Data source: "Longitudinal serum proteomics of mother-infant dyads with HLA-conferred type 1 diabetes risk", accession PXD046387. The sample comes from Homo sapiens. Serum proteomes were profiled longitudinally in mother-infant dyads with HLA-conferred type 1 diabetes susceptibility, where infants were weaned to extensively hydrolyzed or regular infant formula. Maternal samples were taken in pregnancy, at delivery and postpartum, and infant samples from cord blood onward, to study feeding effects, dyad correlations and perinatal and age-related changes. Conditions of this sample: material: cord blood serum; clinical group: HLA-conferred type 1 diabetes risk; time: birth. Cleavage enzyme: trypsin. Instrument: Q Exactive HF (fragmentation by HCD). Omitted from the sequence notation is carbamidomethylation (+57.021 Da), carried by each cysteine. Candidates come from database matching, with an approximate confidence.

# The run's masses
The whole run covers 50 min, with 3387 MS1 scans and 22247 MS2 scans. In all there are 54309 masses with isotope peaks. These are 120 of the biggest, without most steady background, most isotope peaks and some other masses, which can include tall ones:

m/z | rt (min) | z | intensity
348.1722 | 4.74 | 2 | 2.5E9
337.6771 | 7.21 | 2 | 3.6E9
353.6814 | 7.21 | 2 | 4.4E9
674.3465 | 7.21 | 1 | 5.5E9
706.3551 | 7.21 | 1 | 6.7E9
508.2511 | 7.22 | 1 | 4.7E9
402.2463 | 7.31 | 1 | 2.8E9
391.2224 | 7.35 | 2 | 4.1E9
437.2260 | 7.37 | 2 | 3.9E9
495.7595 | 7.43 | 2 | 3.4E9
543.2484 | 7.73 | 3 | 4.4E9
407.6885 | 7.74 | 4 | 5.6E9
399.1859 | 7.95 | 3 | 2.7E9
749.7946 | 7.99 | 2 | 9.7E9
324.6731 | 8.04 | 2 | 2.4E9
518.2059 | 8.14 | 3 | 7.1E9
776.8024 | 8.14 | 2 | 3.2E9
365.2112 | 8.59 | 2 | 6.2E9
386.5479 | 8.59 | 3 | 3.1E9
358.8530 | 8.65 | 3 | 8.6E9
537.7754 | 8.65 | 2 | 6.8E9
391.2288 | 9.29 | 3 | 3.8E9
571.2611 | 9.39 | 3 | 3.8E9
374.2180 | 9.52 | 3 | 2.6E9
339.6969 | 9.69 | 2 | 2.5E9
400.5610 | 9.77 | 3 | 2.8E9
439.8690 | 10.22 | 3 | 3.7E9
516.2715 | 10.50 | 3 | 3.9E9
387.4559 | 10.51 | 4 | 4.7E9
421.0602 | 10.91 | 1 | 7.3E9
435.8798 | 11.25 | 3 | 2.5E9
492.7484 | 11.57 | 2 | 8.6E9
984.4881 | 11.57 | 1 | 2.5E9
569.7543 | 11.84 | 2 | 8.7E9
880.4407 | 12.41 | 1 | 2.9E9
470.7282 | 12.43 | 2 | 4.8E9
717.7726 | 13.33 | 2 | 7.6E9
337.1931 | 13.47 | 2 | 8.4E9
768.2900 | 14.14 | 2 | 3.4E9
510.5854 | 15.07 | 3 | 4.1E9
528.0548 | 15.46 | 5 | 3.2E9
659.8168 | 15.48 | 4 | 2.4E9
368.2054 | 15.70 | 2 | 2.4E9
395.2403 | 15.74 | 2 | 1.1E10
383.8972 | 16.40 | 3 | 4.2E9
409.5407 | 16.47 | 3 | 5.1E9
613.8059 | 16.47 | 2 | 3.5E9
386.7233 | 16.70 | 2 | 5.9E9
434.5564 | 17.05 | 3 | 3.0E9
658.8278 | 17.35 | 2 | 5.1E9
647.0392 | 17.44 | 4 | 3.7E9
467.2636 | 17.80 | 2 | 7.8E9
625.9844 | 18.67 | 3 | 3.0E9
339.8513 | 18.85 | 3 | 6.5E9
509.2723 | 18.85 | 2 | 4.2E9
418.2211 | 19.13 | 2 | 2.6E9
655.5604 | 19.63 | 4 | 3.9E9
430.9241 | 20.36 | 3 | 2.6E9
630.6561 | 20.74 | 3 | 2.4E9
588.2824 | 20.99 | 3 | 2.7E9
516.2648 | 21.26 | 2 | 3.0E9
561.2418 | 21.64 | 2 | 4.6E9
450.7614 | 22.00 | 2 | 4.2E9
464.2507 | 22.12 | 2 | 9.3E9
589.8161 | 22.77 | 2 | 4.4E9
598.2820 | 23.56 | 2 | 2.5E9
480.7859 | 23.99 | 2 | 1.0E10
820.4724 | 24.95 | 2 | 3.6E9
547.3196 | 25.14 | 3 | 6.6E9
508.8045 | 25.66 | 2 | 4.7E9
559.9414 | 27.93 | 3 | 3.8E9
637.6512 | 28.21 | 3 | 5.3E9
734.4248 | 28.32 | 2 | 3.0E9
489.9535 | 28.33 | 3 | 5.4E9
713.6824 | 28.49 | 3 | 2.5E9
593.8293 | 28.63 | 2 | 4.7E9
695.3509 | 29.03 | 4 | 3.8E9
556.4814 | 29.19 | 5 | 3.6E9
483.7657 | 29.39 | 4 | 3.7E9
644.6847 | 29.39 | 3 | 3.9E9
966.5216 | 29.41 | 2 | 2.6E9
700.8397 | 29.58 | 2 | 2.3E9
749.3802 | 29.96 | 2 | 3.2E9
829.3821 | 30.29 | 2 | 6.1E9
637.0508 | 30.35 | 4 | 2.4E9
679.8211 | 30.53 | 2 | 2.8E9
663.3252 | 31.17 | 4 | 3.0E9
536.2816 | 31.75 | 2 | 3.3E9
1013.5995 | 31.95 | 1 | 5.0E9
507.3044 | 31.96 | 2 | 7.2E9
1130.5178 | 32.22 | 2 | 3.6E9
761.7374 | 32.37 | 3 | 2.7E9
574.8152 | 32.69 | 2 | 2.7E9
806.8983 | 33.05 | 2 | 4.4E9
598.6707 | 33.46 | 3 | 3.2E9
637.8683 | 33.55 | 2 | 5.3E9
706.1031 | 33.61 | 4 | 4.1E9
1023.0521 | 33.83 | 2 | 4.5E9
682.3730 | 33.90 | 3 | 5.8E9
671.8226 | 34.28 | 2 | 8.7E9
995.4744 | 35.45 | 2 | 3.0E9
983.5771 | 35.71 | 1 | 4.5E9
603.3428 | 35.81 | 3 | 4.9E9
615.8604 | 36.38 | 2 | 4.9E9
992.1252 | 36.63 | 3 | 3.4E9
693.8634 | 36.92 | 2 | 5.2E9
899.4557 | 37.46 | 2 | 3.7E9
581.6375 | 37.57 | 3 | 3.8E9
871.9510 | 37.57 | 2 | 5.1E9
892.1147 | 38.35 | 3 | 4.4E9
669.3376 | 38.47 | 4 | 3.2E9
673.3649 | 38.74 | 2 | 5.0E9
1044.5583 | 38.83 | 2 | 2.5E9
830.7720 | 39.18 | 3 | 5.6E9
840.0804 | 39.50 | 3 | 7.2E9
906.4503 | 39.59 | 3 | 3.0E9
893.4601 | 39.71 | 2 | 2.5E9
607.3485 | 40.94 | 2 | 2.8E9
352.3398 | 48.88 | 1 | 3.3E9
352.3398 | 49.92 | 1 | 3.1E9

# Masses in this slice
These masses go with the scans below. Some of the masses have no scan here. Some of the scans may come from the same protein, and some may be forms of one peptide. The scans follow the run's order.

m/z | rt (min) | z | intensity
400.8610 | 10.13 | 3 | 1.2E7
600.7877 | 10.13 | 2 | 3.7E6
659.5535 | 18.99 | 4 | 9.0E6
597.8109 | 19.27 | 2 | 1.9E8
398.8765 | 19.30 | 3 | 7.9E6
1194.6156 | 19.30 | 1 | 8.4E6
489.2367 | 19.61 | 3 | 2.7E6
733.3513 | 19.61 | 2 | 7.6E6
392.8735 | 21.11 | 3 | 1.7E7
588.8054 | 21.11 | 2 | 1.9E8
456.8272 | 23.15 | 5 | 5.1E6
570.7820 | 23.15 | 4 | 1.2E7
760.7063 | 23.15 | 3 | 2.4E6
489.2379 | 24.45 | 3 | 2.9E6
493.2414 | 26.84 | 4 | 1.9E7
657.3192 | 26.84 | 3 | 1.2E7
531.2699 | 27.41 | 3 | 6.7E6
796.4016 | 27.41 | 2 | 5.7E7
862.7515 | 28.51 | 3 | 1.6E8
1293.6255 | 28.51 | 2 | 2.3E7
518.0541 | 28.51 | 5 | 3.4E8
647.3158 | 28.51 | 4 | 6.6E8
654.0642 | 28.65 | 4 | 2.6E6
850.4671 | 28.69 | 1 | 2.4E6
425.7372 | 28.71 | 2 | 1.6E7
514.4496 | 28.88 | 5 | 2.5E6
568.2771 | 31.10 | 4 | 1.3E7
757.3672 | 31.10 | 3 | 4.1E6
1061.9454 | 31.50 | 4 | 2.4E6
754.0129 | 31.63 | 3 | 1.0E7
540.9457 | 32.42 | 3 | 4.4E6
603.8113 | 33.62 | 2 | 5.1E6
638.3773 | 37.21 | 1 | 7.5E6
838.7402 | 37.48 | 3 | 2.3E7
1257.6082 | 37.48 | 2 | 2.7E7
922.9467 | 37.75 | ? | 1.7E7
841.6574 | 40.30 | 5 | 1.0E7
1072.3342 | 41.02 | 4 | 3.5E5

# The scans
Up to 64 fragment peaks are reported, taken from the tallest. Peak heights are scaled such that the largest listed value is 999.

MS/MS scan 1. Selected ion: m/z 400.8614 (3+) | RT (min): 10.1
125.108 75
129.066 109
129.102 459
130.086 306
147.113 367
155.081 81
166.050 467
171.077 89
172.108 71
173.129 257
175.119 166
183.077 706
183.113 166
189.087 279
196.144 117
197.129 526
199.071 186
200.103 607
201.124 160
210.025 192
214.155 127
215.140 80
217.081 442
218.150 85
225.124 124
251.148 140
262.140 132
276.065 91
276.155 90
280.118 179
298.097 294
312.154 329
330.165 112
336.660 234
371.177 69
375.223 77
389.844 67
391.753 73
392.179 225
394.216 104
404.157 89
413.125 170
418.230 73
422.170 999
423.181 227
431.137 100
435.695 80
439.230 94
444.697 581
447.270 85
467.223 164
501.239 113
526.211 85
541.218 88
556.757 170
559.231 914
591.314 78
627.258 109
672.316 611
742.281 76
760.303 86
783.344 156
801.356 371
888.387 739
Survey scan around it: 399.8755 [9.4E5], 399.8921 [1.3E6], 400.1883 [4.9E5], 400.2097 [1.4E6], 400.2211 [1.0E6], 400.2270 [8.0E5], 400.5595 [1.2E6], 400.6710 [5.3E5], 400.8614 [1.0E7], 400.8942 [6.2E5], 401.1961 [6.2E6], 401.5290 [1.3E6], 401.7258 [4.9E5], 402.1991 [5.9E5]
Fragment ions:
147.113 y1
262.140 y2
422.170 y3
559.231 y4
280.118 y4^2
672.316 y5
336.660 y5^2
801.356 y6
888.387 y7
444.697 y7^2
501.239 y8^2
200.103 b2
129.102 y1-H2O
130.086 y1-NH3
404.157 y3-H2O
541.218 y4-H2O
783.344 y6-H2O
392.179 y6-H2O^2
435.695 y7-H2O^2
556.757 y9-NH3^2
183.077 b2-NH3
172.108 a2
173.129 LS-CO internal
183.113 LS-H2O internal
189.087 SE-CO internal
199.071 SE-H2O internal
201.124 LS internal
217.081 SE internal
251.148 LH internal
276.065 CD internal
298.097 HC internal
312.154 LSE-H2O internal
330.165 LSE internal
413.125 HCD internal
467.223 SELH internal
526.211 LHCD internal
Call: AQLSELHCDK - 0.99
Protein: Hemoglobin subunit gamma-2 (HBG2, P69892) (or a close relative)

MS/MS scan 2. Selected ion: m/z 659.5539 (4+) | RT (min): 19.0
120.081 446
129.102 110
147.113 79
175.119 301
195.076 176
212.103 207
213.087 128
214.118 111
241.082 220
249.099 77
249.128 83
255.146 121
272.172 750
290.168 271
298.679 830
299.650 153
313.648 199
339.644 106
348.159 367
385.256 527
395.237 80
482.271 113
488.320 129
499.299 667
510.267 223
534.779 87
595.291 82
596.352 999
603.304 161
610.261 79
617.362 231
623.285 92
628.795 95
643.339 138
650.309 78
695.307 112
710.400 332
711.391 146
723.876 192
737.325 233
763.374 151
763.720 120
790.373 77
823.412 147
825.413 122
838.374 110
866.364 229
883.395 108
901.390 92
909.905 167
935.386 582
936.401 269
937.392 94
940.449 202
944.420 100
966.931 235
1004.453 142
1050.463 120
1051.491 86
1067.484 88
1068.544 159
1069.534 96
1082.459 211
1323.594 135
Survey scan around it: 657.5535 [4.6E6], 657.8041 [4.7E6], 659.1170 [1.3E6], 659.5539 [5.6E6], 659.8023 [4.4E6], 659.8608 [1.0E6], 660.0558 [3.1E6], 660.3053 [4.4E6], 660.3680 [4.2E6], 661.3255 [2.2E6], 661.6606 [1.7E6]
Fragment ions: nothing assigned
Call: unassigned

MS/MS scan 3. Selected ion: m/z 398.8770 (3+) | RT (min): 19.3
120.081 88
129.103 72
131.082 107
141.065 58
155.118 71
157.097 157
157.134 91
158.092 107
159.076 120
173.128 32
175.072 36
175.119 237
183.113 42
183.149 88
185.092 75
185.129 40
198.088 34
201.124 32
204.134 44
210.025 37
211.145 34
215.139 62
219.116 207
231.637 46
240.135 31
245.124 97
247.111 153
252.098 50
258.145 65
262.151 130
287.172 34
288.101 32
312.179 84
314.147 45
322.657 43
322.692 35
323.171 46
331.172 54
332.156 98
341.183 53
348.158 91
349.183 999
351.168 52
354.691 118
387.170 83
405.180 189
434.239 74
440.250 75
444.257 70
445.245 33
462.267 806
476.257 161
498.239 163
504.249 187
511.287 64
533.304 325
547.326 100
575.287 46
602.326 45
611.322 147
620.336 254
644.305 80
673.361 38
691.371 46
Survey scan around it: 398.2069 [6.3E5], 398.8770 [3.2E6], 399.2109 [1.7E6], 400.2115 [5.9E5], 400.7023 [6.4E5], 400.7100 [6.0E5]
Fragment ions:
175.119 y1
262.151 y2
349.183 y3
462.267 y4
231.637 y4^2
533.304 y5
620.336 y6
691.371 y7
247.111 b2
348.158 b3
405.180 b4
504.249 b5
575.287 b6
158.092 y1-NH3
245.124 y2-NH3
331.172 y3-H2O
332.156 y3-NH3
444.257 y4-H2O
445.245 y4-NH3
602.326 y6-H2O
673.361 y7-H2O
183.113 b2-CH4SO
341.183 b4-CH4SO
387.170 b4-H2O
440.250 b5-CH4SO
511.287 b6-CH4SO
644.305 b7-H2O
219.116 a2
476.257 a5
129.103 GV-CO internal
131.082 TG-CO internal
141.065 TG-H2O internal
157.097 GV internal
157.134 AL-CO internal
159.076 TG internal
173.128 VT-CO internal
175.072 SS internal
185.129 AL internal
201.124 VT internal
240.135 VTG-H2O internal
258.145 VTG internal
Call: M[+15.9949]VTGVASALSSR - 0.99
Protein: Hemoglobin subunit gamma-2 (HBG2, P69892) (or a close relative)

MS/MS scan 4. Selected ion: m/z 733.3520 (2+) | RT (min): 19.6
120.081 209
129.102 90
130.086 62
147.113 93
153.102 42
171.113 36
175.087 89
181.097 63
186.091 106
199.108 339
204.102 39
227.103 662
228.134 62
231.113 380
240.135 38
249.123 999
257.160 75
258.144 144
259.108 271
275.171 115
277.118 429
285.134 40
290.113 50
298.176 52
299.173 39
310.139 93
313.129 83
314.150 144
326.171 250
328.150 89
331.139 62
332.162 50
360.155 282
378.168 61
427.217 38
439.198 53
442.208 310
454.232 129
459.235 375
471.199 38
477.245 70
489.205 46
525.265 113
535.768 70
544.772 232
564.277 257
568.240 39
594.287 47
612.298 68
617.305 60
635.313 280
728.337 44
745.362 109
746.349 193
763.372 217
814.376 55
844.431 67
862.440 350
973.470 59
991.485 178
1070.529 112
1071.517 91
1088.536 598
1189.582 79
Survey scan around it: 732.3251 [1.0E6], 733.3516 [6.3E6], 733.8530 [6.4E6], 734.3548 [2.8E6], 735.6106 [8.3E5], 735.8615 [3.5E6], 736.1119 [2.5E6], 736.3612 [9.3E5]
Fragment ions:
147.113 y1
275.171 y2
477.245 y3
564.277 y4
635.313 y5
763.372 y6
862.440 y7
991.485 y8
1088.536 y9
544.772 y9^2
1189.582 y10
277.118 b2
378.168 b3
129.102 y1-H2O
130.086 y1-NH3
257.160 y2-H2O
258.144 y2-NH3
459.235 y3-H2O
617.305 y5-H2O
745.362 y6-H2O
746.349 y6-NH3
844.431 y7-H2O
973.470 y8-H2O
1070.529 y9-H2O
1071.517 y9-NH3
535.768 y9-H2O^2
259.108 b2-H2O
360.155 b3-H2O
249.123 a2
171.113 TP-CO internal
181.097 TP-H2O internal
199.108 TP internal
227.103 PE internal
228.134 VQ internal
290.113 SW[+15.9949] internal
299.173 VQA internal
310.139 TPE-H2O internal
326.171 PEV internal
328.150 TPE internal
331.139 W[+15.9949]Q internal
427.217 TPEV internal
454.232 PEVQ internal
489.205 QASW[+15.9949] internal
525.265 PEVQA internal
612.298 PEVQAS internal
120.081 imm(F)
Call: EFTPEVQASW[+15.9949]QK - 0.90
Protein: Hemoglobin subunit gamma-2 (HBG2, P69892) (or a close relative)

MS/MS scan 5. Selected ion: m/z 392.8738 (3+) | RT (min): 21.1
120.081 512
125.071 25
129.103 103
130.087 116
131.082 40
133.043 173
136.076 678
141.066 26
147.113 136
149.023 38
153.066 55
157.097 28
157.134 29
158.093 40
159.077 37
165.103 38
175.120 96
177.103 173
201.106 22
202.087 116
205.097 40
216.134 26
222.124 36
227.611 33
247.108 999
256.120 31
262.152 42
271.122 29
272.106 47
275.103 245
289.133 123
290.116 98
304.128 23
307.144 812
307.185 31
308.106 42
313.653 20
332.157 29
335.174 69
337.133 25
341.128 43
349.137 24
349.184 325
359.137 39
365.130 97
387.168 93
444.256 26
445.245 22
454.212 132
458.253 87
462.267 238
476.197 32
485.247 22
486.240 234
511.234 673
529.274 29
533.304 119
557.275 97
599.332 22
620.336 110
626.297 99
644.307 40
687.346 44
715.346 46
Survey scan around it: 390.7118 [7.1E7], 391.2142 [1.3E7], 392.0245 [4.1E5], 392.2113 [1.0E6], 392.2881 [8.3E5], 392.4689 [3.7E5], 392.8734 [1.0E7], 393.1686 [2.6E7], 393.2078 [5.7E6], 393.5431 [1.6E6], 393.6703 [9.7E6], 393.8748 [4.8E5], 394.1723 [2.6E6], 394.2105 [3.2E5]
Relative to scan 3, this peptide measures about 18.01 Da lighter. Recurring here: that scan's b2, y1, y2, y3, y4, y5 and y6. Moved by the same mass: that scan's b4 to 387.168, b5 to 486.240, b6 to 557.275.
Fragment ions:
175.120 y1
262.152 y2
349.184 y3
462.267 y4
533.304 y5
620.336 y6
247.108 b2
387.168 b4
486.240 b5
557.275 b6
644.307 b7
715.346 b8
158.093 y1-NH3
332.157 y3-NH3
444.256 y4-H2O
445.245 y4-NH3
626.297 b7-H2O
687.346 a8
Call: M[+15.9949]VT[-18.0106]GVASALSSR - 0.85; else another sequence or form - 0.15
Protein: Hemoglobin subunit gamma-2 (HBG2, P69892) (or a close relative)

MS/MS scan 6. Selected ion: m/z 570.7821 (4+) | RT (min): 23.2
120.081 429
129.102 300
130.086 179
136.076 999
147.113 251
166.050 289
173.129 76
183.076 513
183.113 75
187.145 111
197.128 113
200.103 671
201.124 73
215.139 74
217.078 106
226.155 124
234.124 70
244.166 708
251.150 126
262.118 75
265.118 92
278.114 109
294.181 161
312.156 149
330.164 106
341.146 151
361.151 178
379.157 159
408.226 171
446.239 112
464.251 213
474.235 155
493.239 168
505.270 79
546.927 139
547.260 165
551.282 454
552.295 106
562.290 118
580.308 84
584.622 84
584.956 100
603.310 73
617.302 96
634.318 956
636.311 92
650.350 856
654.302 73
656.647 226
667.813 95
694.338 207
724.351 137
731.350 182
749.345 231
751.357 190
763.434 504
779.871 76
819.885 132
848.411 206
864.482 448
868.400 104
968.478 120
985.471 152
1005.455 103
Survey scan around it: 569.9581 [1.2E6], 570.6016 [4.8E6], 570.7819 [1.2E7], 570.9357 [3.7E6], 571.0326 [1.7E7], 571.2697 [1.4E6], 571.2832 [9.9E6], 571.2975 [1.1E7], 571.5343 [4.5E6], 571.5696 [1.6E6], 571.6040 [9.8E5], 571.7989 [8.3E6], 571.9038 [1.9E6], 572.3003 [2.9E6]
Compared with scan 1, this peptide measures about 1079.54 Da heavier. The peaks in common include scan 1's b2 and y1. Moved by the same mass, divided by the ion's charge: scan 1's y4^2 to 819.885 (y13^2 here).
Fragment ions:
147.113 y1
294.181 y2
408.226 y3
634.318 y5
749.345 y6
848.411 y7
985.471 y8
493.239 y8^2
751.357 y12^2
819.885 y13^2
546.927 y13^3
584.622 y14^3
656.647 y16^3
694.338 y17^3
200.103 b2
129.102 y1-H2O
130.086 y1-NH3
183.076 b2-NH3
312.156 VDP internal
330.164 LSE internal
341.146 PEN internal
120.081 imm(F)
547.260 y13^3 13C
584.956 y14^3 13C
Call: AQLSELHCDKLHVDPENFK - 0.99
Protein: Hemoglobin subunit gamma-2 (HBG2, P69892) (or a close relative)

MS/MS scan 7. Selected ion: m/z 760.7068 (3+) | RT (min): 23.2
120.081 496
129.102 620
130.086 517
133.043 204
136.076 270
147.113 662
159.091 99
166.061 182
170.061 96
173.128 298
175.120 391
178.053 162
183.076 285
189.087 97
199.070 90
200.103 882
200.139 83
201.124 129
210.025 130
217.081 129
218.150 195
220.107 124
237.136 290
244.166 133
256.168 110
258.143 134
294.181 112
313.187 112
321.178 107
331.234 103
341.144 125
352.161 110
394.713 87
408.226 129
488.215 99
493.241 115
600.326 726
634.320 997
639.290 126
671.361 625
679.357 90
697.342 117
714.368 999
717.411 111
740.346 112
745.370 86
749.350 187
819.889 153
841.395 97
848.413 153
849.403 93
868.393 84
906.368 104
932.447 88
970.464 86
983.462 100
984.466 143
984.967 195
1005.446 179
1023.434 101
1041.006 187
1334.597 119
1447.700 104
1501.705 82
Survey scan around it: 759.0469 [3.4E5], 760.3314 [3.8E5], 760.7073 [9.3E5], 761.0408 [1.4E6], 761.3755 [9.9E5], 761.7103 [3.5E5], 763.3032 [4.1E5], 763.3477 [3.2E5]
Same neutral mass as scan 6, at another charge and at about the same time. Shared peaks include scan 6's y1, y2, y3, y5, y6, y7, y8^2 and y13^2.
Fragment ions:
147.113 y1
294.181 y2
408.226 y3
634.320 y5
749.350 y6
848.413 y7
493.241 y8^2
1501.705 y12
819.889 y13^2
984.466 y16^2
1041.006 y17^2
200.103 b2
313.187 b3
129.102 y1-H2O
130.086 y1-NH3
183.076 b2-NH3
984.967 b17-H2O^2
341.144 PEN internal
352.161 HVD internal
488.215 PENF internal
120.081 imm(F)
133.043 imm(C(cam))
Call: AQLSELHCDKLHVDPENFK - 0.99
Protein: Hemoglobin subunit gamma-2 (HBG2, P69892) (or a close relative)

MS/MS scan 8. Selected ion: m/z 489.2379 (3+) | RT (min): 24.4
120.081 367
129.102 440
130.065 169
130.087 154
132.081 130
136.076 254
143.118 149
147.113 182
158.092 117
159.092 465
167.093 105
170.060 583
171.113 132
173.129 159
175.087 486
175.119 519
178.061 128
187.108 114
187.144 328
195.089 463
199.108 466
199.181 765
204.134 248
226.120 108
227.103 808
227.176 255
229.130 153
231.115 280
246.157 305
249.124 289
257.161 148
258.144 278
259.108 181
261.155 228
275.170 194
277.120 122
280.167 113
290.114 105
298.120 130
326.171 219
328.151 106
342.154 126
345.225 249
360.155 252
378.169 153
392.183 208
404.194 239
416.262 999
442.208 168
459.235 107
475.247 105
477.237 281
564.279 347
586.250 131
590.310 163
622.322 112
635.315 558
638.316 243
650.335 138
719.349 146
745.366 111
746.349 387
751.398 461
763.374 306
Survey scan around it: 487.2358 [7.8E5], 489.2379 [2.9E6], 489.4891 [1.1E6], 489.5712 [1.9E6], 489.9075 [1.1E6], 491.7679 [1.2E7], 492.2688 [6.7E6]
Same neutral mass as scan 4, in a different charge state, but 5 min later. Recurring here: scan 4's b2, b3, y1, y2, y3, y4, y5 and y6.
Fragment ions:
147.113 y1
275.170 y2
477.237 y3
564.279 y4
635.315 y5
763.374 y6
277.120 b2
378.169 b3
129.102 y1-H2O
130.087 y1-NH3
257.161 y2-H2O
258.144 y2-NH3
459.235 y3-H2O
745.366 y6-H2O
746.349 y6-NH3
259.108 b2-H2O
360.155 b3-H2O
586.250 b5-H2O
249.124 a2
326.171 PEV internal
328.151 TPE internal
120.081 imm(F)
159.092 imm(W)
Call: EFTPEVQASW[+15.9949]QK - 0.90
Protein: Hemoglobin subunit gamma-2 (HBG2, P69892) (or a close relative)

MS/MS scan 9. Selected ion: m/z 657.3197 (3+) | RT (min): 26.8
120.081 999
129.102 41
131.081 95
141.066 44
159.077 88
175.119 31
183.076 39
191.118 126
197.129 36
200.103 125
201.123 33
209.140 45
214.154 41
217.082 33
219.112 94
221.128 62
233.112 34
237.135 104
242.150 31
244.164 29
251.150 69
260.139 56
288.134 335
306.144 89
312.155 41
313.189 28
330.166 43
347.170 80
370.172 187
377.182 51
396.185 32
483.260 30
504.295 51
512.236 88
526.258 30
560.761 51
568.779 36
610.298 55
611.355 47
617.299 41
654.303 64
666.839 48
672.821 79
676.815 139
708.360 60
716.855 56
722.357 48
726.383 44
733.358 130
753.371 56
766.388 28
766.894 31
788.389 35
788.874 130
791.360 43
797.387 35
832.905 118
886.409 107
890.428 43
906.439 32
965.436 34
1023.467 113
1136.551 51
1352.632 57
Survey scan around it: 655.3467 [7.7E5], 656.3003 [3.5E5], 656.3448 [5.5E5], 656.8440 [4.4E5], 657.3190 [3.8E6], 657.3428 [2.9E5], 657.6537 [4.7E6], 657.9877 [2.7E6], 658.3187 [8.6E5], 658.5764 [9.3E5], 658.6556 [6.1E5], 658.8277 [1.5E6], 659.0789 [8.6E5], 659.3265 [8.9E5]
Fragment ions:
233.112 y2
370.172 y3
483.260 y4
611.355 y5
726.383 y6
886.409 y7
1023.467 y8
512.236 y8^2
1136.551 y9
568.779 y9^2
1352.632 y11
676.815 y11^2
733.358 y12^2
797.387 y13^2
832.905 y14^2
906.439 y15^2
159.077 b2
306.144 b3
377.182 b4
708.360 y6-H2O
788.389 y13-H2O^2
788.874 y13-NH3^2
141.066 b2-H2O
288.134 b3-H2O
131.081 a2
191.118 FA-CO internal
200.103 AQ internal
201.123 LS internal
209.140 HV-CO internal
214.154 QL-CO internal
217.082 SE internal
219.112 FA internal
237.135 HV internal
242.150 QL internal
251.150 LH internal
312.155 LSE-H2O internal
313.189 AQL internal
330.166 LSE internal
347.170 FAQ internal
120.081 imm(F)
Call: GTFAQLSELHCDKLHVD - 0.99
Protein: Hemoglobin subunit gamma-2 (HBG2, P69892) (or a close relative)

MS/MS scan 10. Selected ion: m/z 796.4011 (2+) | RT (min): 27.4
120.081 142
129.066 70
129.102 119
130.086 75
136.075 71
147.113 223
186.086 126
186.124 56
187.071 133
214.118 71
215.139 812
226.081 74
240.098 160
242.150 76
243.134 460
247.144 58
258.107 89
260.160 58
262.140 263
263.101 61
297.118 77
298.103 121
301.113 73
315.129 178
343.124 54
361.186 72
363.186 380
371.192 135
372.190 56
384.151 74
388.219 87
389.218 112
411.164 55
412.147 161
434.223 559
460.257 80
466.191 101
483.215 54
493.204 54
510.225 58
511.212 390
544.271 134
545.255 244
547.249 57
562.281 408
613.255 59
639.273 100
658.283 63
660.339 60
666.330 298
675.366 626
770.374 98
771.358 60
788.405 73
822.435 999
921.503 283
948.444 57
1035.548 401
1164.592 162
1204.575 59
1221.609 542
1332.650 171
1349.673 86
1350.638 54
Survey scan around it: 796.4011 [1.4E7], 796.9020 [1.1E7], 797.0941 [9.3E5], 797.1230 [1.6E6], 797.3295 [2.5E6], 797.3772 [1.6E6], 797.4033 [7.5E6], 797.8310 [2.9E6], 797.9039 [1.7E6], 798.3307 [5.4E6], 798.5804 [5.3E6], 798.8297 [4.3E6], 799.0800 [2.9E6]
Fragment ions:
147.113 y1
262.140 y2
363.186 y3
434.223 y4
562.281 y5
675.366 y6
822.435 y7
921.503 y8
1035.548 y9
1164.592 y10
1221.609 y11
1349.673 y12
243.134 b2
371.192 b3
770.374 b7
129.102 y1-H2O
130.086 y1-NH3
544.271 y5-H2O
545.255 y5-NH3
1204.575 y11-NH3
1332.650 y12-NH3
666.330 y12-H2O^2
215.139 a2
186.086 QG internal
186.124 NV-CO internal
187.071 GE internal
214.118 NV internal
240.098 EQ-H2O internal
242.150 LQ internal
247.144 VF internal
258.107 EQ internal
297.118 EQG-H2O internal
301.113 GEN internal
315.129 EQG internal
361.186 NVF internal
389.218 FLQ internal
460.257 FLQA internal
120.081 imm(F)
Call: LEQGENVFLQATDK - 0.99
Protein: Complement C1q subcomponent subunit B (C1QB, P02746)

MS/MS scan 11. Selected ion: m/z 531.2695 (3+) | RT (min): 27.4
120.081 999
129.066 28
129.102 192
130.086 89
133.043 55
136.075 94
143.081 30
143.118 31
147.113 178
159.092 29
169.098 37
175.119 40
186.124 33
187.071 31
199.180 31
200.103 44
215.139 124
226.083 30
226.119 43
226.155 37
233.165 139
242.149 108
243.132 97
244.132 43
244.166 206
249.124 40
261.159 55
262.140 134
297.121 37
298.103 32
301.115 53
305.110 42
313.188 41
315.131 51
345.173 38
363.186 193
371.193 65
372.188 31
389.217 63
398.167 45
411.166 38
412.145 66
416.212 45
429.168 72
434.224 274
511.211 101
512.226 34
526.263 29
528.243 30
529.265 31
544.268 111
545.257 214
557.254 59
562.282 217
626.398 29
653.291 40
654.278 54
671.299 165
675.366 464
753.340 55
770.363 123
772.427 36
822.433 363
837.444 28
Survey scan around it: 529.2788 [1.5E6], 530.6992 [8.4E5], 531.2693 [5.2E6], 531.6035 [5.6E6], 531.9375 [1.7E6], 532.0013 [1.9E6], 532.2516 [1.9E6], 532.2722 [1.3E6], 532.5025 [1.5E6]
The same neutral mass as scan 10, in a different charge state and at about the same time. Shared peaks include that scan's b7, y1, y2, y3, y4, y5, y6 and y7.
Fragment ions:
147.113 y1
262.140 y2
363.186 y3
434.224 y4
562.282 y5
675.366 y6
822.433 y7
243.132 b2
371.193 b3
557.254 b5
671.299 b6
770.363 b7
129.102 y1-H2O
130.086 y1-NH3
244.132 y2-H2O
345.173 y3-H2O
416.212 y4-H2O
544.268 y5-H2O
545.257 y5-NH3
653.291 b6-H2O
654.278 b6-NH3
753.340 b7-NH3
215.139 a2
187.071 GE internal
200.103 QA internal
233.165 FL-CO internal
242.149 LQ internal
261.159 FL internal
297.121 EQG-H2O internal
301.115 GEN internal
313.188 LQA internal
315.131 EQG internal
389.217 FLQ internal
120.081 imm(F)
Call: LEQGENVFLQATDK - 0.99
Protein: Complement C1q subcomponent subunit B (C1QB, P02746)

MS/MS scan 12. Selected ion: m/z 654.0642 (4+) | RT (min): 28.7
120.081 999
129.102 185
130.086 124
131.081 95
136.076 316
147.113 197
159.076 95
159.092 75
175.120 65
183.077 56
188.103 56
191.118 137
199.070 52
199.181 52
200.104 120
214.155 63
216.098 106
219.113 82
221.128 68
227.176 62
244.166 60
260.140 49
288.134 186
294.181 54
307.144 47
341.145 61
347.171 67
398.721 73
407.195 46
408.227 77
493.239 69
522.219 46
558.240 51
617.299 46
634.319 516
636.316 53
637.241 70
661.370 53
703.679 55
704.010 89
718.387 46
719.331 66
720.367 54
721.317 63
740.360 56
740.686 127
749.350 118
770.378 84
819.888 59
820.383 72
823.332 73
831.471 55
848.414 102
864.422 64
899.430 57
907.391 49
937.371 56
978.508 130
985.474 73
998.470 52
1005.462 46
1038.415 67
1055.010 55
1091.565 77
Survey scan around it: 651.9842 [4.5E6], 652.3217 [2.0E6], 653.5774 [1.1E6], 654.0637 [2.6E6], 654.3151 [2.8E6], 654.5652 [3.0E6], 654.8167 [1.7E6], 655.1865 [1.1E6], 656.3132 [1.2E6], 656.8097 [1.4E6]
Against scan 6, this peptide measures about 333.13 Da heavier. Recurring here: scan 6's y2, y3, y5, y6, y7, y8, y8^2 and y13^2.
Fragment ions:
147.113 y1
294.181 y2
408.227 y3
634.319 y5
749.350 y6
848.414 y7
985.474 y8
493.239 y8^2
819.888 y13^2
998.470 y16^2
1055.010 y17^2
703.679 y17^3
159.076 b2
129.102 y1-H2O
130.086 y1-NH3
617.299 y5-NH3
288.134 b3-H2O
131.081 a2
191.118 FA-CO internal
200.104 AQ internal
219.113 FA internal
341.145 PEN internal
347.171 FAQ internal
120.081 imm(F)
704.010 y17^3 13C
820.383 y13^2 13C
Call: GTFAQLS[+27.9949]ELHCDKLHVDPENFK - 0.85; else another sequence or form - 0.15
Protein: Hemoglobin subunit gamma-2 (HBG2, P69892) (or a close relative)

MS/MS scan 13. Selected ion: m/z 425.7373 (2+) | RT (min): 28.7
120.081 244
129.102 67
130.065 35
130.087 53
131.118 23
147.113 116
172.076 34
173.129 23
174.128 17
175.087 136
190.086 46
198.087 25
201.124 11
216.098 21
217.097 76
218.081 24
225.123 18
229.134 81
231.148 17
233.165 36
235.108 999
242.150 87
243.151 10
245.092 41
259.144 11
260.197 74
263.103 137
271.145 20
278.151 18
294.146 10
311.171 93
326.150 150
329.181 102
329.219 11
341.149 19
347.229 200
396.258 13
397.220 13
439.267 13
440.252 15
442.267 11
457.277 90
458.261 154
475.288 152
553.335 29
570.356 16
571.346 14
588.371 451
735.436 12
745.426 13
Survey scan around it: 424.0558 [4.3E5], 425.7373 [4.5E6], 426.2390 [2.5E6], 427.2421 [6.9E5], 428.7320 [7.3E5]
Fragment ions:
147.113 y1
260.197 y2
347.229 y3
475.288 y4
588.371 y5
735.436 y6
263.103 b2
129.102 y1-H2O
130.087 y1-NH3
329.219 y3-H2O
457.277 y4-H2O
458.261 y4-NH3
570.356 y5-H2O
571.346 y5-NH3
245.092 b2-H2O
235.108 a2
173.129 SL-CO internal
198.087 QS-H2O internal
201.124 SL internal
216.098 QS internal
242.150 LQ internal
311.171 LQS-H2O internal
329.181 LQS internal
442.267 LQSL internal
120.081 imm(F)
Call: DFLQSLK - 0.99
Protein: Alpha-2-antiplasmin (SERPINF2, P08697)

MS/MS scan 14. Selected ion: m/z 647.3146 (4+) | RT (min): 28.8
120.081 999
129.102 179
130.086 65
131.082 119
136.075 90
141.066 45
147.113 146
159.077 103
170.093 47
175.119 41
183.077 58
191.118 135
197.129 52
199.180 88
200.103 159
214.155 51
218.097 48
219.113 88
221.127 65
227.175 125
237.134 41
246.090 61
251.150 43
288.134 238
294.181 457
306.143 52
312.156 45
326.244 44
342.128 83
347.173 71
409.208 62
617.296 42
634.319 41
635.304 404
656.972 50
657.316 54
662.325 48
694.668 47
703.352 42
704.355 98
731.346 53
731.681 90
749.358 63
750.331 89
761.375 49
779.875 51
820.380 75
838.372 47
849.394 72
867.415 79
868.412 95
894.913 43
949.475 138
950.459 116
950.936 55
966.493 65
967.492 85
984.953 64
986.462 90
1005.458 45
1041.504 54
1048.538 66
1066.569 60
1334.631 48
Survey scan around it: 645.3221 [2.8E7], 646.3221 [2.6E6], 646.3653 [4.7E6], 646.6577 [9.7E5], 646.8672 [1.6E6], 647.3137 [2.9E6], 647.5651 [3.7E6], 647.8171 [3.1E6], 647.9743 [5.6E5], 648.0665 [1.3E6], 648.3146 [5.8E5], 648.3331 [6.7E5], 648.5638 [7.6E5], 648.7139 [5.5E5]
Against scan 12, the neutral mass is about 27.00 Da lighter. Recurring here: that scan's b2, y1 and y2. Shifted by that mass, divided by the ion's charge: that scan's y16^2 to 984.953, y17^2 to 1041.504, y17^3 to 694.668.
Fragment ions:
147.113 y1
294.181 y2
409.208 y3
635.304 y5
750.331 y6
849.394 y7
986.462 y8
820.380 y13^2
984.953 y16^2
656.972 y16^3
1041.504 y17^2
694.668 y17^3
159.077 b2
306.143 b3
129.102 y1-H2O
130.086 y1-NH3
617.296 y5-H2O
868.412 y14-NH3^2
141.066 b2-H2O
288.134 b3-H2O
131.082 a2
191.118 FA-CO internal
200.103 AQ internal
219.113 FA internal
237.134 HV internal
251.150 LH internal
312.156 VDP internal
342.128 DPE internal
347.173 FAQ internal
120.081 imm(F)
Call: GTFAQLSELHCDKLHVDPEN[+0.9840]FK - 0.99
Protein: Hemoglobin subunit gamma-2 (HBG2, P69892) (or a close relative)

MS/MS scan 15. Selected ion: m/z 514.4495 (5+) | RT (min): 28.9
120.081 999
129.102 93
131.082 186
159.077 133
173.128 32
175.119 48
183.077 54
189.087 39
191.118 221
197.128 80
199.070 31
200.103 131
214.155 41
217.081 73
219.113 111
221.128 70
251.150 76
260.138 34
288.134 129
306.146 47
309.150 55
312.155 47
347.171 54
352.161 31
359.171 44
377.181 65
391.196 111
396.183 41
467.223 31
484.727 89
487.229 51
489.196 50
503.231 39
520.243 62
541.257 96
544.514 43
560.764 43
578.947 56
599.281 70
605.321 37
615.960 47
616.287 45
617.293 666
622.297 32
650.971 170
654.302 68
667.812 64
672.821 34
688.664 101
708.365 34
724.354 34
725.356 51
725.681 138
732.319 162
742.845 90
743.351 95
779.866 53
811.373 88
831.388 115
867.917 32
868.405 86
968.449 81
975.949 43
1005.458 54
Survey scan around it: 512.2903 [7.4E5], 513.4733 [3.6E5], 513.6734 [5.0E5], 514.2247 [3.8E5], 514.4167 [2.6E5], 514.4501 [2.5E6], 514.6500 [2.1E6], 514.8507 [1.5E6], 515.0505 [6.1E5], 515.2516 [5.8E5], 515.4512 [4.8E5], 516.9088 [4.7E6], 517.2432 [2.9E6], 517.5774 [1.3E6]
Compared with scan 14, the neutral mass is about 18.02 Da lighter. Shared peaks include that scan's b2 and b3. Moved by the same mass: that scan's y3 to 391.196, y5 to 617.293, y6 to 732.319, y7 to 831.388, y8 to 968.449.
Fragment ions:
391.196 y3
520.243 y4
617.293 y5
309.150 y5^2
732.319 y6
831.388 y7
968.449 y8
484.727 y8^2
605.321 y10^2
742.845 y12^2
811.373 y13^2
541.257 y13^3
867.917 y14^2
578.947 y14^3
975.949 y16^2
650.971 y16^3
688.664 y17^3
159.077 b2
306.146 b3
377.181 b4
129.102 y1-H2O
599.281 y5-H2O
288.134 b3-H2O
359.171 b4-H2O
487.229 b5-H2O
131.082 a2
189.087 SE-CO internal
191.118 FA-CO internal
199.070 SE-H2O internal
200.103 AQ internal
217.081 SE internal
219.113 FA internal
251.150 LH internal
312.155 VDP internal
347.171 FAQ internal
352.161 HVD internal
467.223 SELH internal
120.081 imm(F)
743.351 y12^2 13C
Call: GTFAQLSELHCDKLHVDPEN[-17.0265]FK - 0.70; else another sequence or form - 0.30
Protein: Hemoglobin subunit gamma-2 (HBG2, P69892) (or a close relative), if the peptide is right

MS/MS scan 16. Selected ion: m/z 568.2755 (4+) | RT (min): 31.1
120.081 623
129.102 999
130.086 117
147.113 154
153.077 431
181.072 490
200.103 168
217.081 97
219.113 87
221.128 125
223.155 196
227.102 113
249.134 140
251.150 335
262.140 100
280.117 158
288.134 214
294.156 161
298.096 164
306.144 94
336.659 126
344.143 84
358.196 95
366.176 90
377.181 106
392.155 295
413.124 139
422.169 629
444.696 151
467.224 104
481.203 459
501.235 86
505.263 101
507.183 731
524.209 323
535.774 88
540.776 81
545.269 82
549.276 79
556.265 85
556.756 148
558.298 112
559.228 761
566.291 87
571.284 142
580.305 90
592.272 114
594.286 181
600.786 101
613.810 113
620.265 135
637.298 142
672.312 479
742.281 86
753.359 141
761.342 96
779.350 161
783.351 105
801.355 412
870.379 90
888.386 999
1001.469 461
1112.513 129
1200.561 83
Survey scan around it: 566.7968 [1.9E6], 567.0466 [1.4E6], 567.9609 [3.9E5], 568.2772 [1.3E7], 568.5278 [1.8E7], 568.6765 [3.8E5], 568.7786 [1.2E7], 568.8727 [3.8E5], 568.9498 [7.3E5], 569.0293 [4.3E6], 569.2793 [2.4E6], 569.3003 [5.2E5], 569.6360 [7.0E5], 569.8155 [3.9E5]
Against scan 1, the neutral mass is about 1069.51 Da heavier. Recurring here: scan 1's y4, y4^2, y5, y5^2, y6, y7, y7^2 and y8^2.
Fragment ions:
147.113 y1
262.140 y2
422.169 y3
559.228 y4
280.117 y4^2
672.312 y5
336.659 y5^2
801.355 y6
888.386 y7
444.696 y7^2
1001.469 y8
501.235 y8^2
377.181 y9^3
1200.561 y10
600.786 y10^2
753.359 y13^2
545.269 y14^3
181.072 b1
294.156 b2
524.209 b4
637.298 b5
571.284 b10^2
129.102 y1-H2O
130.086 y1-NH3
783.351 y6-H2O
870.379 y7-H2O
556.265 y9-H2O^2
556.756 y9-NH3^2
592.272 y10-NH3^2
153.077 a1
200.103 AQ internal
217.081 SE internal
219.113 FA internal
223.155 LH-CO internal
251.150 LH internal
288.134 GTF-H2O internal
298.096 HC internal
306.144 GTF internal
344.143 LDD internal
413.124 HCD internal
467.224 SELH internal
120.081 imm(F)
Call: [+43.0058]-HLDDLKGTFAQLSELHCDK - 0.85; else another sequence or form - 0.15
Protein: Hemoglobin subunit gamma-2 (HBG2, P69892) (or a close relative)

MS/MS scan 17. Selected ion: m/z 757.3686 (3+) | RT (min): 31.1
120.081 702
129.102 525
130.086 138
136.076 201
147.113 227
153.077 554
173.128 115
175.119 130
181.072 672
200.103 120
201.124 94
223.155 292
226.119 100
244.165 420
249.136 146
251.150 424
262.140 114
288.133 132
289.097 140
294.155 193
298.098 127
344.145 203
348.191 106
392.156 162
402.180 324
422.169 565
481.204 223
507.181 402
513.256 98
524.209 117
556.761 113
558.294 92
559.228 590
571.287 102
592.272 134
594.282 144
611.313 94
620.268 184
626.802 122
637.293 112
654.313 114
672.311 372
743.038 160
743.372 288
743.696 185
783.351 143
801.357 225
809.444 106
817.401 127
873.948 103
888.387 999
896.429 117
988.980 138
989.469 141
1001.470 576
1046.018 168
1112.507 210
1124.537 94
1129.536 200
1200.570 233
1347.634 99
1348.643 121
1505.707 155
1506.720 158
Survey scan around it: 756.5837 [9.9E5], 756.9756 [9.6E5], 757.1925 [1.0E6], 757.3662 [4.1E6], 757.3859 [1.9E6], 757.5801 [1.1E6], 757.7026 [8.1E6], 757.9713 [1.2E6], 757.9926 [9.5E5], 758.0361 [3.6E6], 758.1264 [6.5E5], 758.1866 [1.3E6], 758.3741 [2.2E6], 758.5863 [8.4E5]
The same neutral mass as scan 16, at another charge and at about the same time. Recurring here: scan 16's y2, y3, y4, y5, y6, y7, y8 and y10.
Fragment ions:
147.113 y1
262.140 y2
422.169 y3
559.228 y4
672.311 y5
801.357 y6
888.387 y7
1001.470 y8
1129.536 y9
1200.570 y10
1347.634 y11
1505.707 y13
817.401 y14^2
873.948 y15^2
988.980 y17^2
181.072 b1
294.155 b2
524.209 b4
637.293 b5
571.287 b10^2
129.102 y1-H2O
130.086 y1-NH3
783.351 y6-H2O
1112.507 y9-NH3
556.761 y9-NH3^2
592.272 y10-NH3^2
1124.537 b10-NH3
626.802 b11-NH3^2
153.077 a1
173.128 LS-CO internal
200.103 AQ internal
201.124 LS internal
223.155 LH-CO internal
251.150 LH internal
298.098 HC internal
344.145 LDD internal
120.081 imm(F)
1348.643 y11 13C
1506.720 y13 13C
Call: [+43.0058]-HLDDLKGTFAQLSELHCDK - 0.85; else another sequence or form - 0.15
Protein: Hemoglobin subunit gamma-2 (HBG2, P69892) (or a close relative)

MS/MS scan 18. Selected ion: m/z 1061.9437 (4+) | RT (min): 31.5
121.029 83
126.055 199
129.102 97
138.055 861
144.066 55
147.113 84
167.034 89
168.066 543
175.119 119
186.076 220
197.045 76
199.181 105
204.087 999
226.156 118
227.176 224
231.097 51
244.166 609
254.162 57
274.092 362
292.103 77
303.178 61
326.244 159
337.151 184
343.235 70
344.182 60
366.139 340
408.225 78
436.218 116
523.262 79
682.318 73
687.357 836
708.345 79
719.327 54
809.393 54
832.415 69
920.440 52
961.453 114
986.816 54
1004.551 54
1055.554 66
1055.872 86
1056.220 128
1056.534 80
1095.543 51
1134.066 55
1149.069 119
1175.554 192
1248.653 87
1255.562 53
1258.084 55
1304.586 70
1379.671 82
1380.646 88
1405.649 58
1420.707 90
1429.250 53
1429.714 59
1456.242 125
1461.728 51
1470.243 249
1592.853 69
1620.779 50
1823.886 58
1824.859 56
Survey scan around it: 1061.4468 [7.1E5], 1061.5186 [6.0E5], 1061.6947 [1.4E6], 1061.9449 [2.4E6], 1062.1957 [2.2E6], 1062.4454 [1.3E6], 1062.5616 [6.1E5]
Fragment ions: nothing assigned
Call: no peptide assigned

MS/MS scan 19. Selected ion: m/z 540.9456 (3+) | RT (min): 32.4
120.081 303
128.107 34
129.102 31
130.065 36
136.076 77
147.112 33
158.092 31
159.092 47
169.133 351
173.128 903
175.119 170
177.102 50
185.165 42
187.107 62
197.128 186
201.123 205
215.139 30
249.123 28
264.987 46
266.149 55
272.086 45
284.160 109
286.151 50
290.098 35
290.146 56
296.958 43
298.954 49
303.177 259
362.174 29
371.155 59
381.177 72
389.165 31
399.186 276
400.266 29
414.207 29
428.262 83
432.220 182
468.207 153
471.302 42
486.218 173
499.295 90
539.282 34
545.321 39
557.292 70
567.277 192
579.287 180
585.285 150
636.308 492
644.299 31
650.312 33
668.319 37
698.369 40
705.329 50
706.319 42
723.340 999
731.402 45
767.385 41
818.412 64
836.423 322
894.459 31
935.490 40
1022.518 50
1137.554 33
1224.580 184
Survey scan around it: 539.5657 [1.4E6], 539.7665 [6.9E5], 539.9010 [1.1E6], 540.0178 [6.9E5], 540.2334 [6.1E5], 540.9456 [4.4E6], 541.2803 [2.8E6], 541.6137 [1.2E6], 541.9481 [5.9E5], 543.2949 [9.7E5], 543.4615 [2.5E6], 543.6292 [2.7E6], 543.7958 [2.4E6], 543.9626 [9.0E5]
Fragment ions:
175.119 y1
303.177 y2
432.220 y3
579.287 y4
290.146 y4^2
636.308 y5
723.340 y6
362.174 y6^2
836.423 y7
935.490 y8
1022.518 y9
1137.554 y10
1224.580 y11
201.123 b2
158.092 y1-NH3
286.151 y2-NH3
414.207 y3-H2O
705.329 y6-H2O
706.319 y6-NH3
818.412 y7-H2O
668.319 b7-H2O
173.128 a2
169.133 PV-CO internal
187.107 VS internal
197.128 PV internal
266.149 PVS-H2O internal
272.086 SDS-H2O internal
284.160 PVS internal
290.098 SDS internal
389.165 VSDS internal
399.186 PVSD internal
486.218 PVSDS internal
585.285 PVSDSV internal
120.081 imm(F)
Call: SLPVSDSVLSGFEQR - 0.99
Protein: Complement component C8 gamma chain (C8G, P07360)

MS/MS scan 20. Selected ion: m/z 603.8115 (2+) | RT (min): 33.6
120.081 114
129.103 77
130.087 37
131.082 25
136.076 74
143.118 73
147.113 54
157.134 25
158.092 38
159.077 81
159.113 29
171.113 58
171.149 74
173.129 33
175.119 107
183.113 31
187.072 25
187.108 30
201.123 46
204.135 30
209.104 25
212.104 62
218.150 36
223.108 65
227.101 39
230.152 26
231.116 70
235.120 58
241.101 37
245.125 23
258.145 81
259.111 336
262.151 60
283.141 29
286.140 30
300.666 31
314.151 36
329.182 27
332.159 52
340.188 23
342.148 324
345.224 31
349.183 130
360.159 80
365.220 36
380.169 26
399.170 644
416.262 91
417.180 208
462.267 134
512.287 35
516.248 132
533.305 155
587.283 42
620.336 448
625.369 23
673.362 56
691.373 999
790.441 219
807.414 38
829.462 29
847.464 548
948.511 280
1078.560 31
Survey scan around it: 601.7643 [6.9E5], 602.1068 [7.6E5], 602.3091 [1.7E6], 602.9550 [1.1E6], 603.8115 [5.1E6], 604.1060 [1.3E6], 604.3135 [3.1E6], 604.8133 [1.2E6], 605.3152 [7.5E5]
Relative to scan 3, the neutral mass is about 12.00 Da heavier. Recurring here: scan 3's y1, y2, y3, y4, y5, y6 and y7. Moved by the same mass: that scan's b2 to 259.111, b3 to 360.159, b4 to 417.180, b5 to 516.248, b6 to 587.283.
Fragment ions:
175.119 y1
262.151 y2
349.183 y3
462.267 y4
533.305 y5
620.336 y6
691.373 y7
790.441 y8
847.464 y9
948.511 y10
259.111 b2
360.159 b3
417.180 b4
516.248 b5
587.283 b6
158.092 y1-NH3
245.125 y2-NH3
673.362 y7-H2O
241.101 b2-H2O
342.148 b3-H2O
399.170 b4-H2O
231.116 a2
131.082 TG-CO internal
143.118 VA-CO internal
159.077 TG internal
171.113 VA internal
173.129 VT-CO internal
183.113 VT-H2O internal
201.123 VT internal
258.145 VTG internal
329.182 TGVA internal
Call: [+27.9949]-MVTGVASALSSR - 0.90
Protein: Hemoglobin subunit gamma-2 (HBG2, P69892) (or a close relative)

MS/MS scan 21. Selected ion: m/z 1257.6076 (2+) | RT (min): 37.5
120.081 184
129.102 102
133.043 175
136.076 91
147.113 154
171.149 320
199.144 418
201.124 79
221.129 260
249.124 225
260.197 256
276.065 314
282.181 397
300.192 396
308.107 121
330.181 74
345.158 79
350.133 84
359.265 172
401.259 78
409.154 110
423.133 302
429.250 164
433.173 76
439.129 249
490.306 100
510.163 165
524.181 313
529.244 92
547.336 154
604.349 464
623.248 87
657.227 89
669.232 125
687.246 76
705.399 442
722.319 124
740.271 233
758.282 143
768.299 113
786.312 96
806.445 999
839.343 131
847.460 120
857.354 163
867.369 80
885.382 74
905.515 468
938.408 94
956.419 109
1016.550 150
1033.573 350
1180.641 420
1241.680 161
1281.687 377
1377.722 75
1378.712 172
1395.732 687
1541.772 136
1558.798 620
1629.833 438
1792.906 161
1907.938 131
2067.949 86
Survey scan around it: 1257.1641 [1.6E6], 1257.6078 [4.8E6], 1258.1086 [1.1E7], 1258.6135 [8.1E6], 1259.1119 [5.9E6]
Fragment ions:
147.113 y1
260.197 y2
359.265 y3
490.306 y4
604.349 y6
705.399 y7
806.445 y8
905.515 y9
1033.573 y10
1180.641 y11
1281.687 y12
1395.732 y13
1558.798 y14
1629.833 y15
1792.906 y16
1907.938 y17
2067.949 y18
199.144 b2
300.192 b3
722.319 b6
885.382 b7
956.419 b8
129.102 y1-H2O
1016.550 y10-NH3
1377.722 y13-H2O
1378.712 y13-NH3
1541.772 y14-NH3
282.181 b3-H2O
429.250 b4-H2O
867.369 b7-H2O
938.408 b8-H2O
171.149 a2
201.124 VT internal
221.129 TF-CO internal
249.124 TF internal
276.065 CD internal
308.107 FC internal
345.158 GGMV internal
350.133 DYA internal
409.154 TFC internal
423.133 FCD internal
439.129 CDY internal
510.163 CDYA internal
524.181 TFCD internal
120.081 imm(F)
133.043 imm(C(cam))
136.076 imm(Y)
Call: VVTFCDYAYNTFQVTTGGMVLK - 0.99
Protein: Complement C1q subcomponent subunit B (C1QB, P02746)

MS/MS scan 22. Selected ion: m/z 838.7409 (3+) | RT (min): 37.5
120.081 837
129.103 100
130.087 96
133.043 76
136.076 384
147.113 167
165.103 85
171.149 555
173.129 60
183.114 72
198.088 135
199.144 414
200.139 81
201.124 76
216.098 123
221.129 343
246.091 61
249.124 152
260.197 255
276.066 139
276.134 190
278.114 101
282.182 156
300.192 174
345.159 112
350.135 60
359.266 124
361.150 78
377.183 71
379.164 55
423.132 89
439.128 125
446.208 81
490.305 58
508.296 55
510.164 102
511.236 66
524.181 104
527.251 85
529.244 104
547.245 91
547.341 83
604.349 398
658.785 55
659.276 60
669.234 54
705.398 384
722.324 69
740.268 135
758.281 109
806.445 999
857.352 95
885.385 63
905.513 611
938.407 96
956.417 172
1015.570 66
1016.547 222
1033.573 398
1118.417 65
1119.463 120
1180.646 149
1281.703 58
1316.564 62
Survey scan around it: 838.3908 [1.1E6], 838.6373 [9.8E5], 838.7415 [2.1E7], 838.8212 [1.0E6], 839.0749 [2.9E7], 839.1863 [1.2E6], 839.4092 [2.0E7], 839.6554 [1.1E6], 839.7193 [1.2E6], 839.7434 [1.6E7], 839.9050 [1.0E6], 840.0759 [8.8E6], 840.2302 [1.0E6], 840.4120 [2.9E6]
The same neutral mass as scan 21, in a different charge state and at about the same time. The peaks in common include scan 21's y3, y4, y6, y7, y8, y9, y10 and y11.
Fragment ions:
147.113 y1
260.197 y2
359.266 y3
490.305 y4
604.349 y6
705.398 y7
806.445 y8
905.513 y9
1033.573 y10
1180.646 y11
199.144 b2
300.192 b3
722.324 b6
885.385 b7
956.417 b8
129.103 y1-H2O
130.087 y1-NH3
1015.570 y10-H2O
1016.547 y10-NH3
282.182 b3-H2O
938.407 b8-H2O
1316.564 b11-H2O
171.149 a2
173.129 VT-CO internal
183.114 VT-H2O internal
198.088 NT-H2O internal
201.124 VT internal
216.098 NT internal
221.129 TF-CO internal
246.091 GGM internal
249.124 TF internal
276.066 CD internal
276.134 FQ internal
278.114 YN internal
345.159 GGMV internal
350.135 DYA internal
361.150 YNT-H2O internal
377.183 TFQ internal
379.164 YNT internal
423.132 FCD internal
439.128 CDY internal
510.164 CDYA internal
524.181 TFCD internal
120.081 imm(F)
133.043 imm(C(cam))
136.076 imm(Y)
Call: VVTFCDYAYNTFQVTTGGMVLK - 0.99
Protein: Complement C1q subcomponent subunit B (C1QB, P02746)

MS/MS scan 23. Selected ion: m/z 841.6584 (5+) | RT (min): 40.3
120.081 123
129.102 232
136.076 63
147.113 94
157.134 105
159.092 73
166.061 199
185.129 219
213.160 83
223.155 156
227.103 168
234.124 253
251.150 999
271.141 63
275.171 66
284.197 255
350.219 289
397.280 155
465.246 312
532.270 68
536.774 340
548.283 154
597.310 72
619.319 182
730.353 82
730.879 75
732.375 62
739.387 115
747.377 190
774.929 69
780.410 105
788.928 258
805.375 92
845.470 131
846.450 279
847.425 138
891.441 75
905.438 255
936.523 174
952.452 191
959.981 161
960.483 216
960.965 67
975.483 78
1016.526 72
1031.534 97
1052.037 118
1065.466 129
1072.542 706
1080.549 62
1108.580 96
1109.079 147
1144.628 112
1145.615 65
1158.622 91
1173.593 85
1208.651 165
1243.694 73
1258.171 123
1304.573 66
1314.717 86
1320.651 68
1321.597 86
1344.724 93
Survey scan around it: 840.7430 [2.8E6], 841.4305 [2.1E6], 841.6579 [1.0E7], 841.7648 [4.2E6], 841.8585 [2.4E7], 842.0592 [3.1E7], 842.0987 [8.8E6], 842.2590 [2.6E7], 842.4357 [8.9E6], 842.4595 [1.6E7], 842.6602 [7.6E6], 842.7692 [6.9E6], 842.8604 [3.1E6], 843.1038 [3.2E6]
Fragment ions:
147.113 y1
275.171 y2
548.283 y4
619.319 y5
747.377 y6
846.450 y7
975.483 y8
1072.542 y9
536.774 y9^2
1173.593 y10
1320.651 y11
891.441 y15^2
959.981 y16^2
1016.526 y17^2
1052.037 y18^2
1108.580 y19^2
1258.171 y22^2
1314.717 y23^2
251.150 b2
350.219 b3
465.246 b4
805.375 b7
952.452 b8
1080.549 b9
739.387 b13^2
788.928 b14^2
845.470 b15^2
129.102 y1-H2O
730.353 y6-NH3
532.270 b9-NH3^2
730.879 b13-NH3^2
780.410 b14-NH3^2
936.523 b17-H2O^2
223.155 a2
157.134 LA-CO internal
185.129 LA internal
213.160 VL internal
227.103 PE internal
271.141 GNV internal
284.197 LLG internal
397.280 VLAI internal
120.081 imm(F)
159.092 imm(W)
960.483 y16^2 13C
1109.079 y19^2 13C
Call: LHVDPENFKLLGNVLVTVLAIHFGKEFTPEVQASWQK - 0.99
Protein: Hemoglobin subunit gamma-2 (HBG2, P69892) (or a close relative)

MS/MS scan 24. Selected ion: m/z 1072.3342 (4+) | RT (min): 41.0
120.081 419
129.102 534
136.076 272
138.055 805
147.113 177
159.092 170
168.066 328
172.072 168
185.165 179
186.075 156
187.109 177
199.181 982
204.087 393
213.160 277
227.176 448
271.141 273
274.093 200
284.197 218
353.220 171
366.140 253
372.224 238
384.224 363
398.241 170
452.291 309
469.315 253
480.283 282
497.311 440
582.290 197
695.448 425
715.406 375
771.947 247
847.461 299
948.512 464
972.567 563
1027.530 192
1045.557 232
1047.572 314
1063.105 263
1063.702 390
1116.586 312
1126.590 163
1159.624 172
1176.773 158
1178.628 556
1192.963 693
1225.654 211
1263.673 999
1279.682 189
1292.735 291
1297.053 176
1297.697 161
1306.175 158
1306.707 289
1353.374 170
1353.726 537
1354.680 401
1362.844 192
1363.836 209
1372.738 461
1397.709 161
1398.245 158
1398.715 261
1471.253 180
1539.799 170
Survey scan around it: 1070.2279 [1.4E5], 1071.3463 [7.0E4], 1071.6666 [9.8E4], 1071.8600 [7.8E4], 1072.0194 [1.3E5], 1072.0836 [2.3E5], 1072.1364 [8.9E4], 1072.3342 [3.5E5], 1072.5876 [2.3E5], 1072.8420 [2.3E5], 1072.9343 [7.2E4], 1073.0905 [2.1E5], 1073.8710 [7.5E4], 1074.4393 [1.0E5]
Fragment ions:
847.461 y9
948.512 y10
1047.572 y11
1178.628 y12
1306.707 y13
1116.586 y21^2
1397.709 y26^2
1471.253 y27^2
1539.799 y28^2
1225.654 y34^3
1353.374 y38^3
227.176 b2
284.197 b3
398.241 b4
497.311 b5
480.283 b5-NH3
199.181 a2
469.315 a5
271.141 GNV internal
384.224 LGNV internal
120.081 imm(F)
159.092 imm(W)
Call: LLGNVLVTVLAIHFGKEFTPEVQASWQKMVTGVASALSSR picked at isotope +2 - 0.90
Protein: Hemoglobin subunit gamma-2 (HBG2, P69892) (or a close relative)

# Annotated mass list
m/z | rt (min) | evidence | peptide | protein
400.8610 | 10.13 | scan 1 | AQLSELHCDK | HBG2 (or a close relative)
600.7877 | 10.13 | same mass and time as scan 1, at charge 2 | AQLSELHCDK | HBG2 (or a close relative)
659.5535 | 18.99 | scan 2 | no label | -
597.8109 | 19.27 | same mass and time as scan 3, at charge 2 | M[+15.9949]VTGVASALSSR | HBG2 (or a close relative)
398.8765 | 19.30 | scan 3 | M[+15.9949]VTGVASALSSR | HBG2 (or a close relative)
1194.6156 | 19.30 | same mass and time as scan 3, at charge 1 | M[+15.9949]VTGVASALSSR | HBG2 (or a close relative)
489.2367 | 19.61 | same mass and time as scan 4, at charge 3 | EFTPEVQASW[+15.9949]QK | HBG2 (or a close relative)
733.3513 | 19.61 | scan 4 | EFTPEVQASW[+15.9949]QK | HBG2 (or a close relative)
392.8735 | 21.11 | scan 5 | M[+15.9949]VT[-18.0106]GVASALSSR | HBG2 (or a close relative)
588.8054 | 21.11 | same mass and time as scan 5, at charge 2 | M[+15.9949]VT[-18.0106]GVASALSSR | HBG2 (or a close relative)
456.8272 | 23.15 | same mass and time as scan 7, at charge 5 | AQLSELHCDKLHVDPENFK | HBG2 (or a close relative)
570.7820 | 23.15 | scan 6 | AQLSELHCDKLHVDPENFK | HBG2 (or a close relative)
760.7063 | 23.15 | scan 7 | AQLSELHCDKLHVDPENFK | HBG2 (or a close relative)
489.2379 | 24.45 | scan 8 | EFTPEVQASW[+15.9949]QK | HBG2 (or a close relative)
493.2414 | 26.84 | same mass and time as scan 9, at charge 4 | GTFAQLSELHCDKLHVD | HBG2 (or a close relative)
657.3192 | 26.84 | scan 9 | GTFAQLSELHCDKLHVD | HBG2 (or a close relative)
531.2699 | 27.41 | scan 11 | LEQGENVFLQATDK | C1QB
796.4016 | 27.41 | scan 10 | LEQGENVFLQATDK | C1QB
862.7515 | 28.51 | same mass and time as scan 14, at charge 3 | GTFAQLSELHCDKLHVDPEN[+0.9840]FK | HBG2 (or a close relative)
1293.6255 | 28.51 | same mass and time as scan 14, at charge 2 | GTFAQLSELHCDKLHVDPEN[+0.9840]FK | HBG2 (or a close relative)
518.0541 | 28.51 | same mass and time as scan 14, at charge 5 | GTFAQLSELHCDKLHVDPEN[+0.9840]FK | HBG2 (or a close relative)
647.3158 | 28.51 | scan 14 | GTFAQLSELHCDKLHVDPEN[+0.9840]FK | HBG2 (or a close relative)
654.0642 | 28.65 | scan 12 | GTFAQLS[+27.9949]ELHCDKLHVDPENFK | HBG2 (or a close relative)
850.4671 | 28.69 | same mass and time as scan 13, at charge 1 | DFLQSLK | SERPINF2
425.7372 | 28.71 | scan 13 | DFLQSLK | SERPINF2
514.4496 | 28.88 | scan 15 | GTFAQLSELHCDKLHVDPEN[-17.0265]FK (uncertain) | HBG2 (or a close relative), if the peptide is right
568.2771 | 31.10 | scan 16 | [+43.0058]-HLDDLKGTFAQLSELHCDK | HBG2 (or a close relative)
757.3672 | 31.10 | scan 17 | [+43.0058]-HLDDLKGTFAQLSELHCDK | HBG2 (or a close relative)
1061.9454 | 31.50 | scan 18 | no label | -
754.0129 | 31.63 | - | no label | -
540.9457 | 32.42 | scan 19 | SLPVSDSVLSGFEQR | C8G
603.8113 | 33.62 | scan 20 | [+27.9949]-MVTGVASALSSR | HBG2 (or a close relative)
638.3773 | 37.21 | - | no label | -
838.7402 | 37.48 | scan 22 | VVTFCDYAYNTFQVTTGGMVLK | C1QB
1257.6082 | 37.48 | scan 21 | VVTFCDYAYNTFQVTTGGMVLK | C1QB
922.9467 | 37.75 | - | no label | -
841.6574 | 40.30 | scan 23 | LHVDPENFKLLGNVLVTVLAIHFGKEFTPEVQASWQK | HBG2 (or a close relative)
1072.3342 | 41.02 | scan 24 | LLGNVLVTVLAIHFGKEFTPEVQASWQKMVTGVASALSSR picked at isotope +2 | HBG2 (or a close relative)

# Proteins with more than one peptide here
- Scans 1, 3, 4, 5, 6, 7, 8, 9, 12, 14, 16, 17, 20, 23 and 24: 9 peptides of Hemoglobin subunit gamma-2 (HBG2, P69892). These scans cover residues 78-145 of its 147 residues. 7 of the peptides could also come from a close relative. Scan 15 may belong here too.
- Scans 10, 11, 21 and 22: 2 peptides of Complement C1q subcomponent subunit B (C1QB, P02746). These scans cover residues 194-229 of its 253 residues.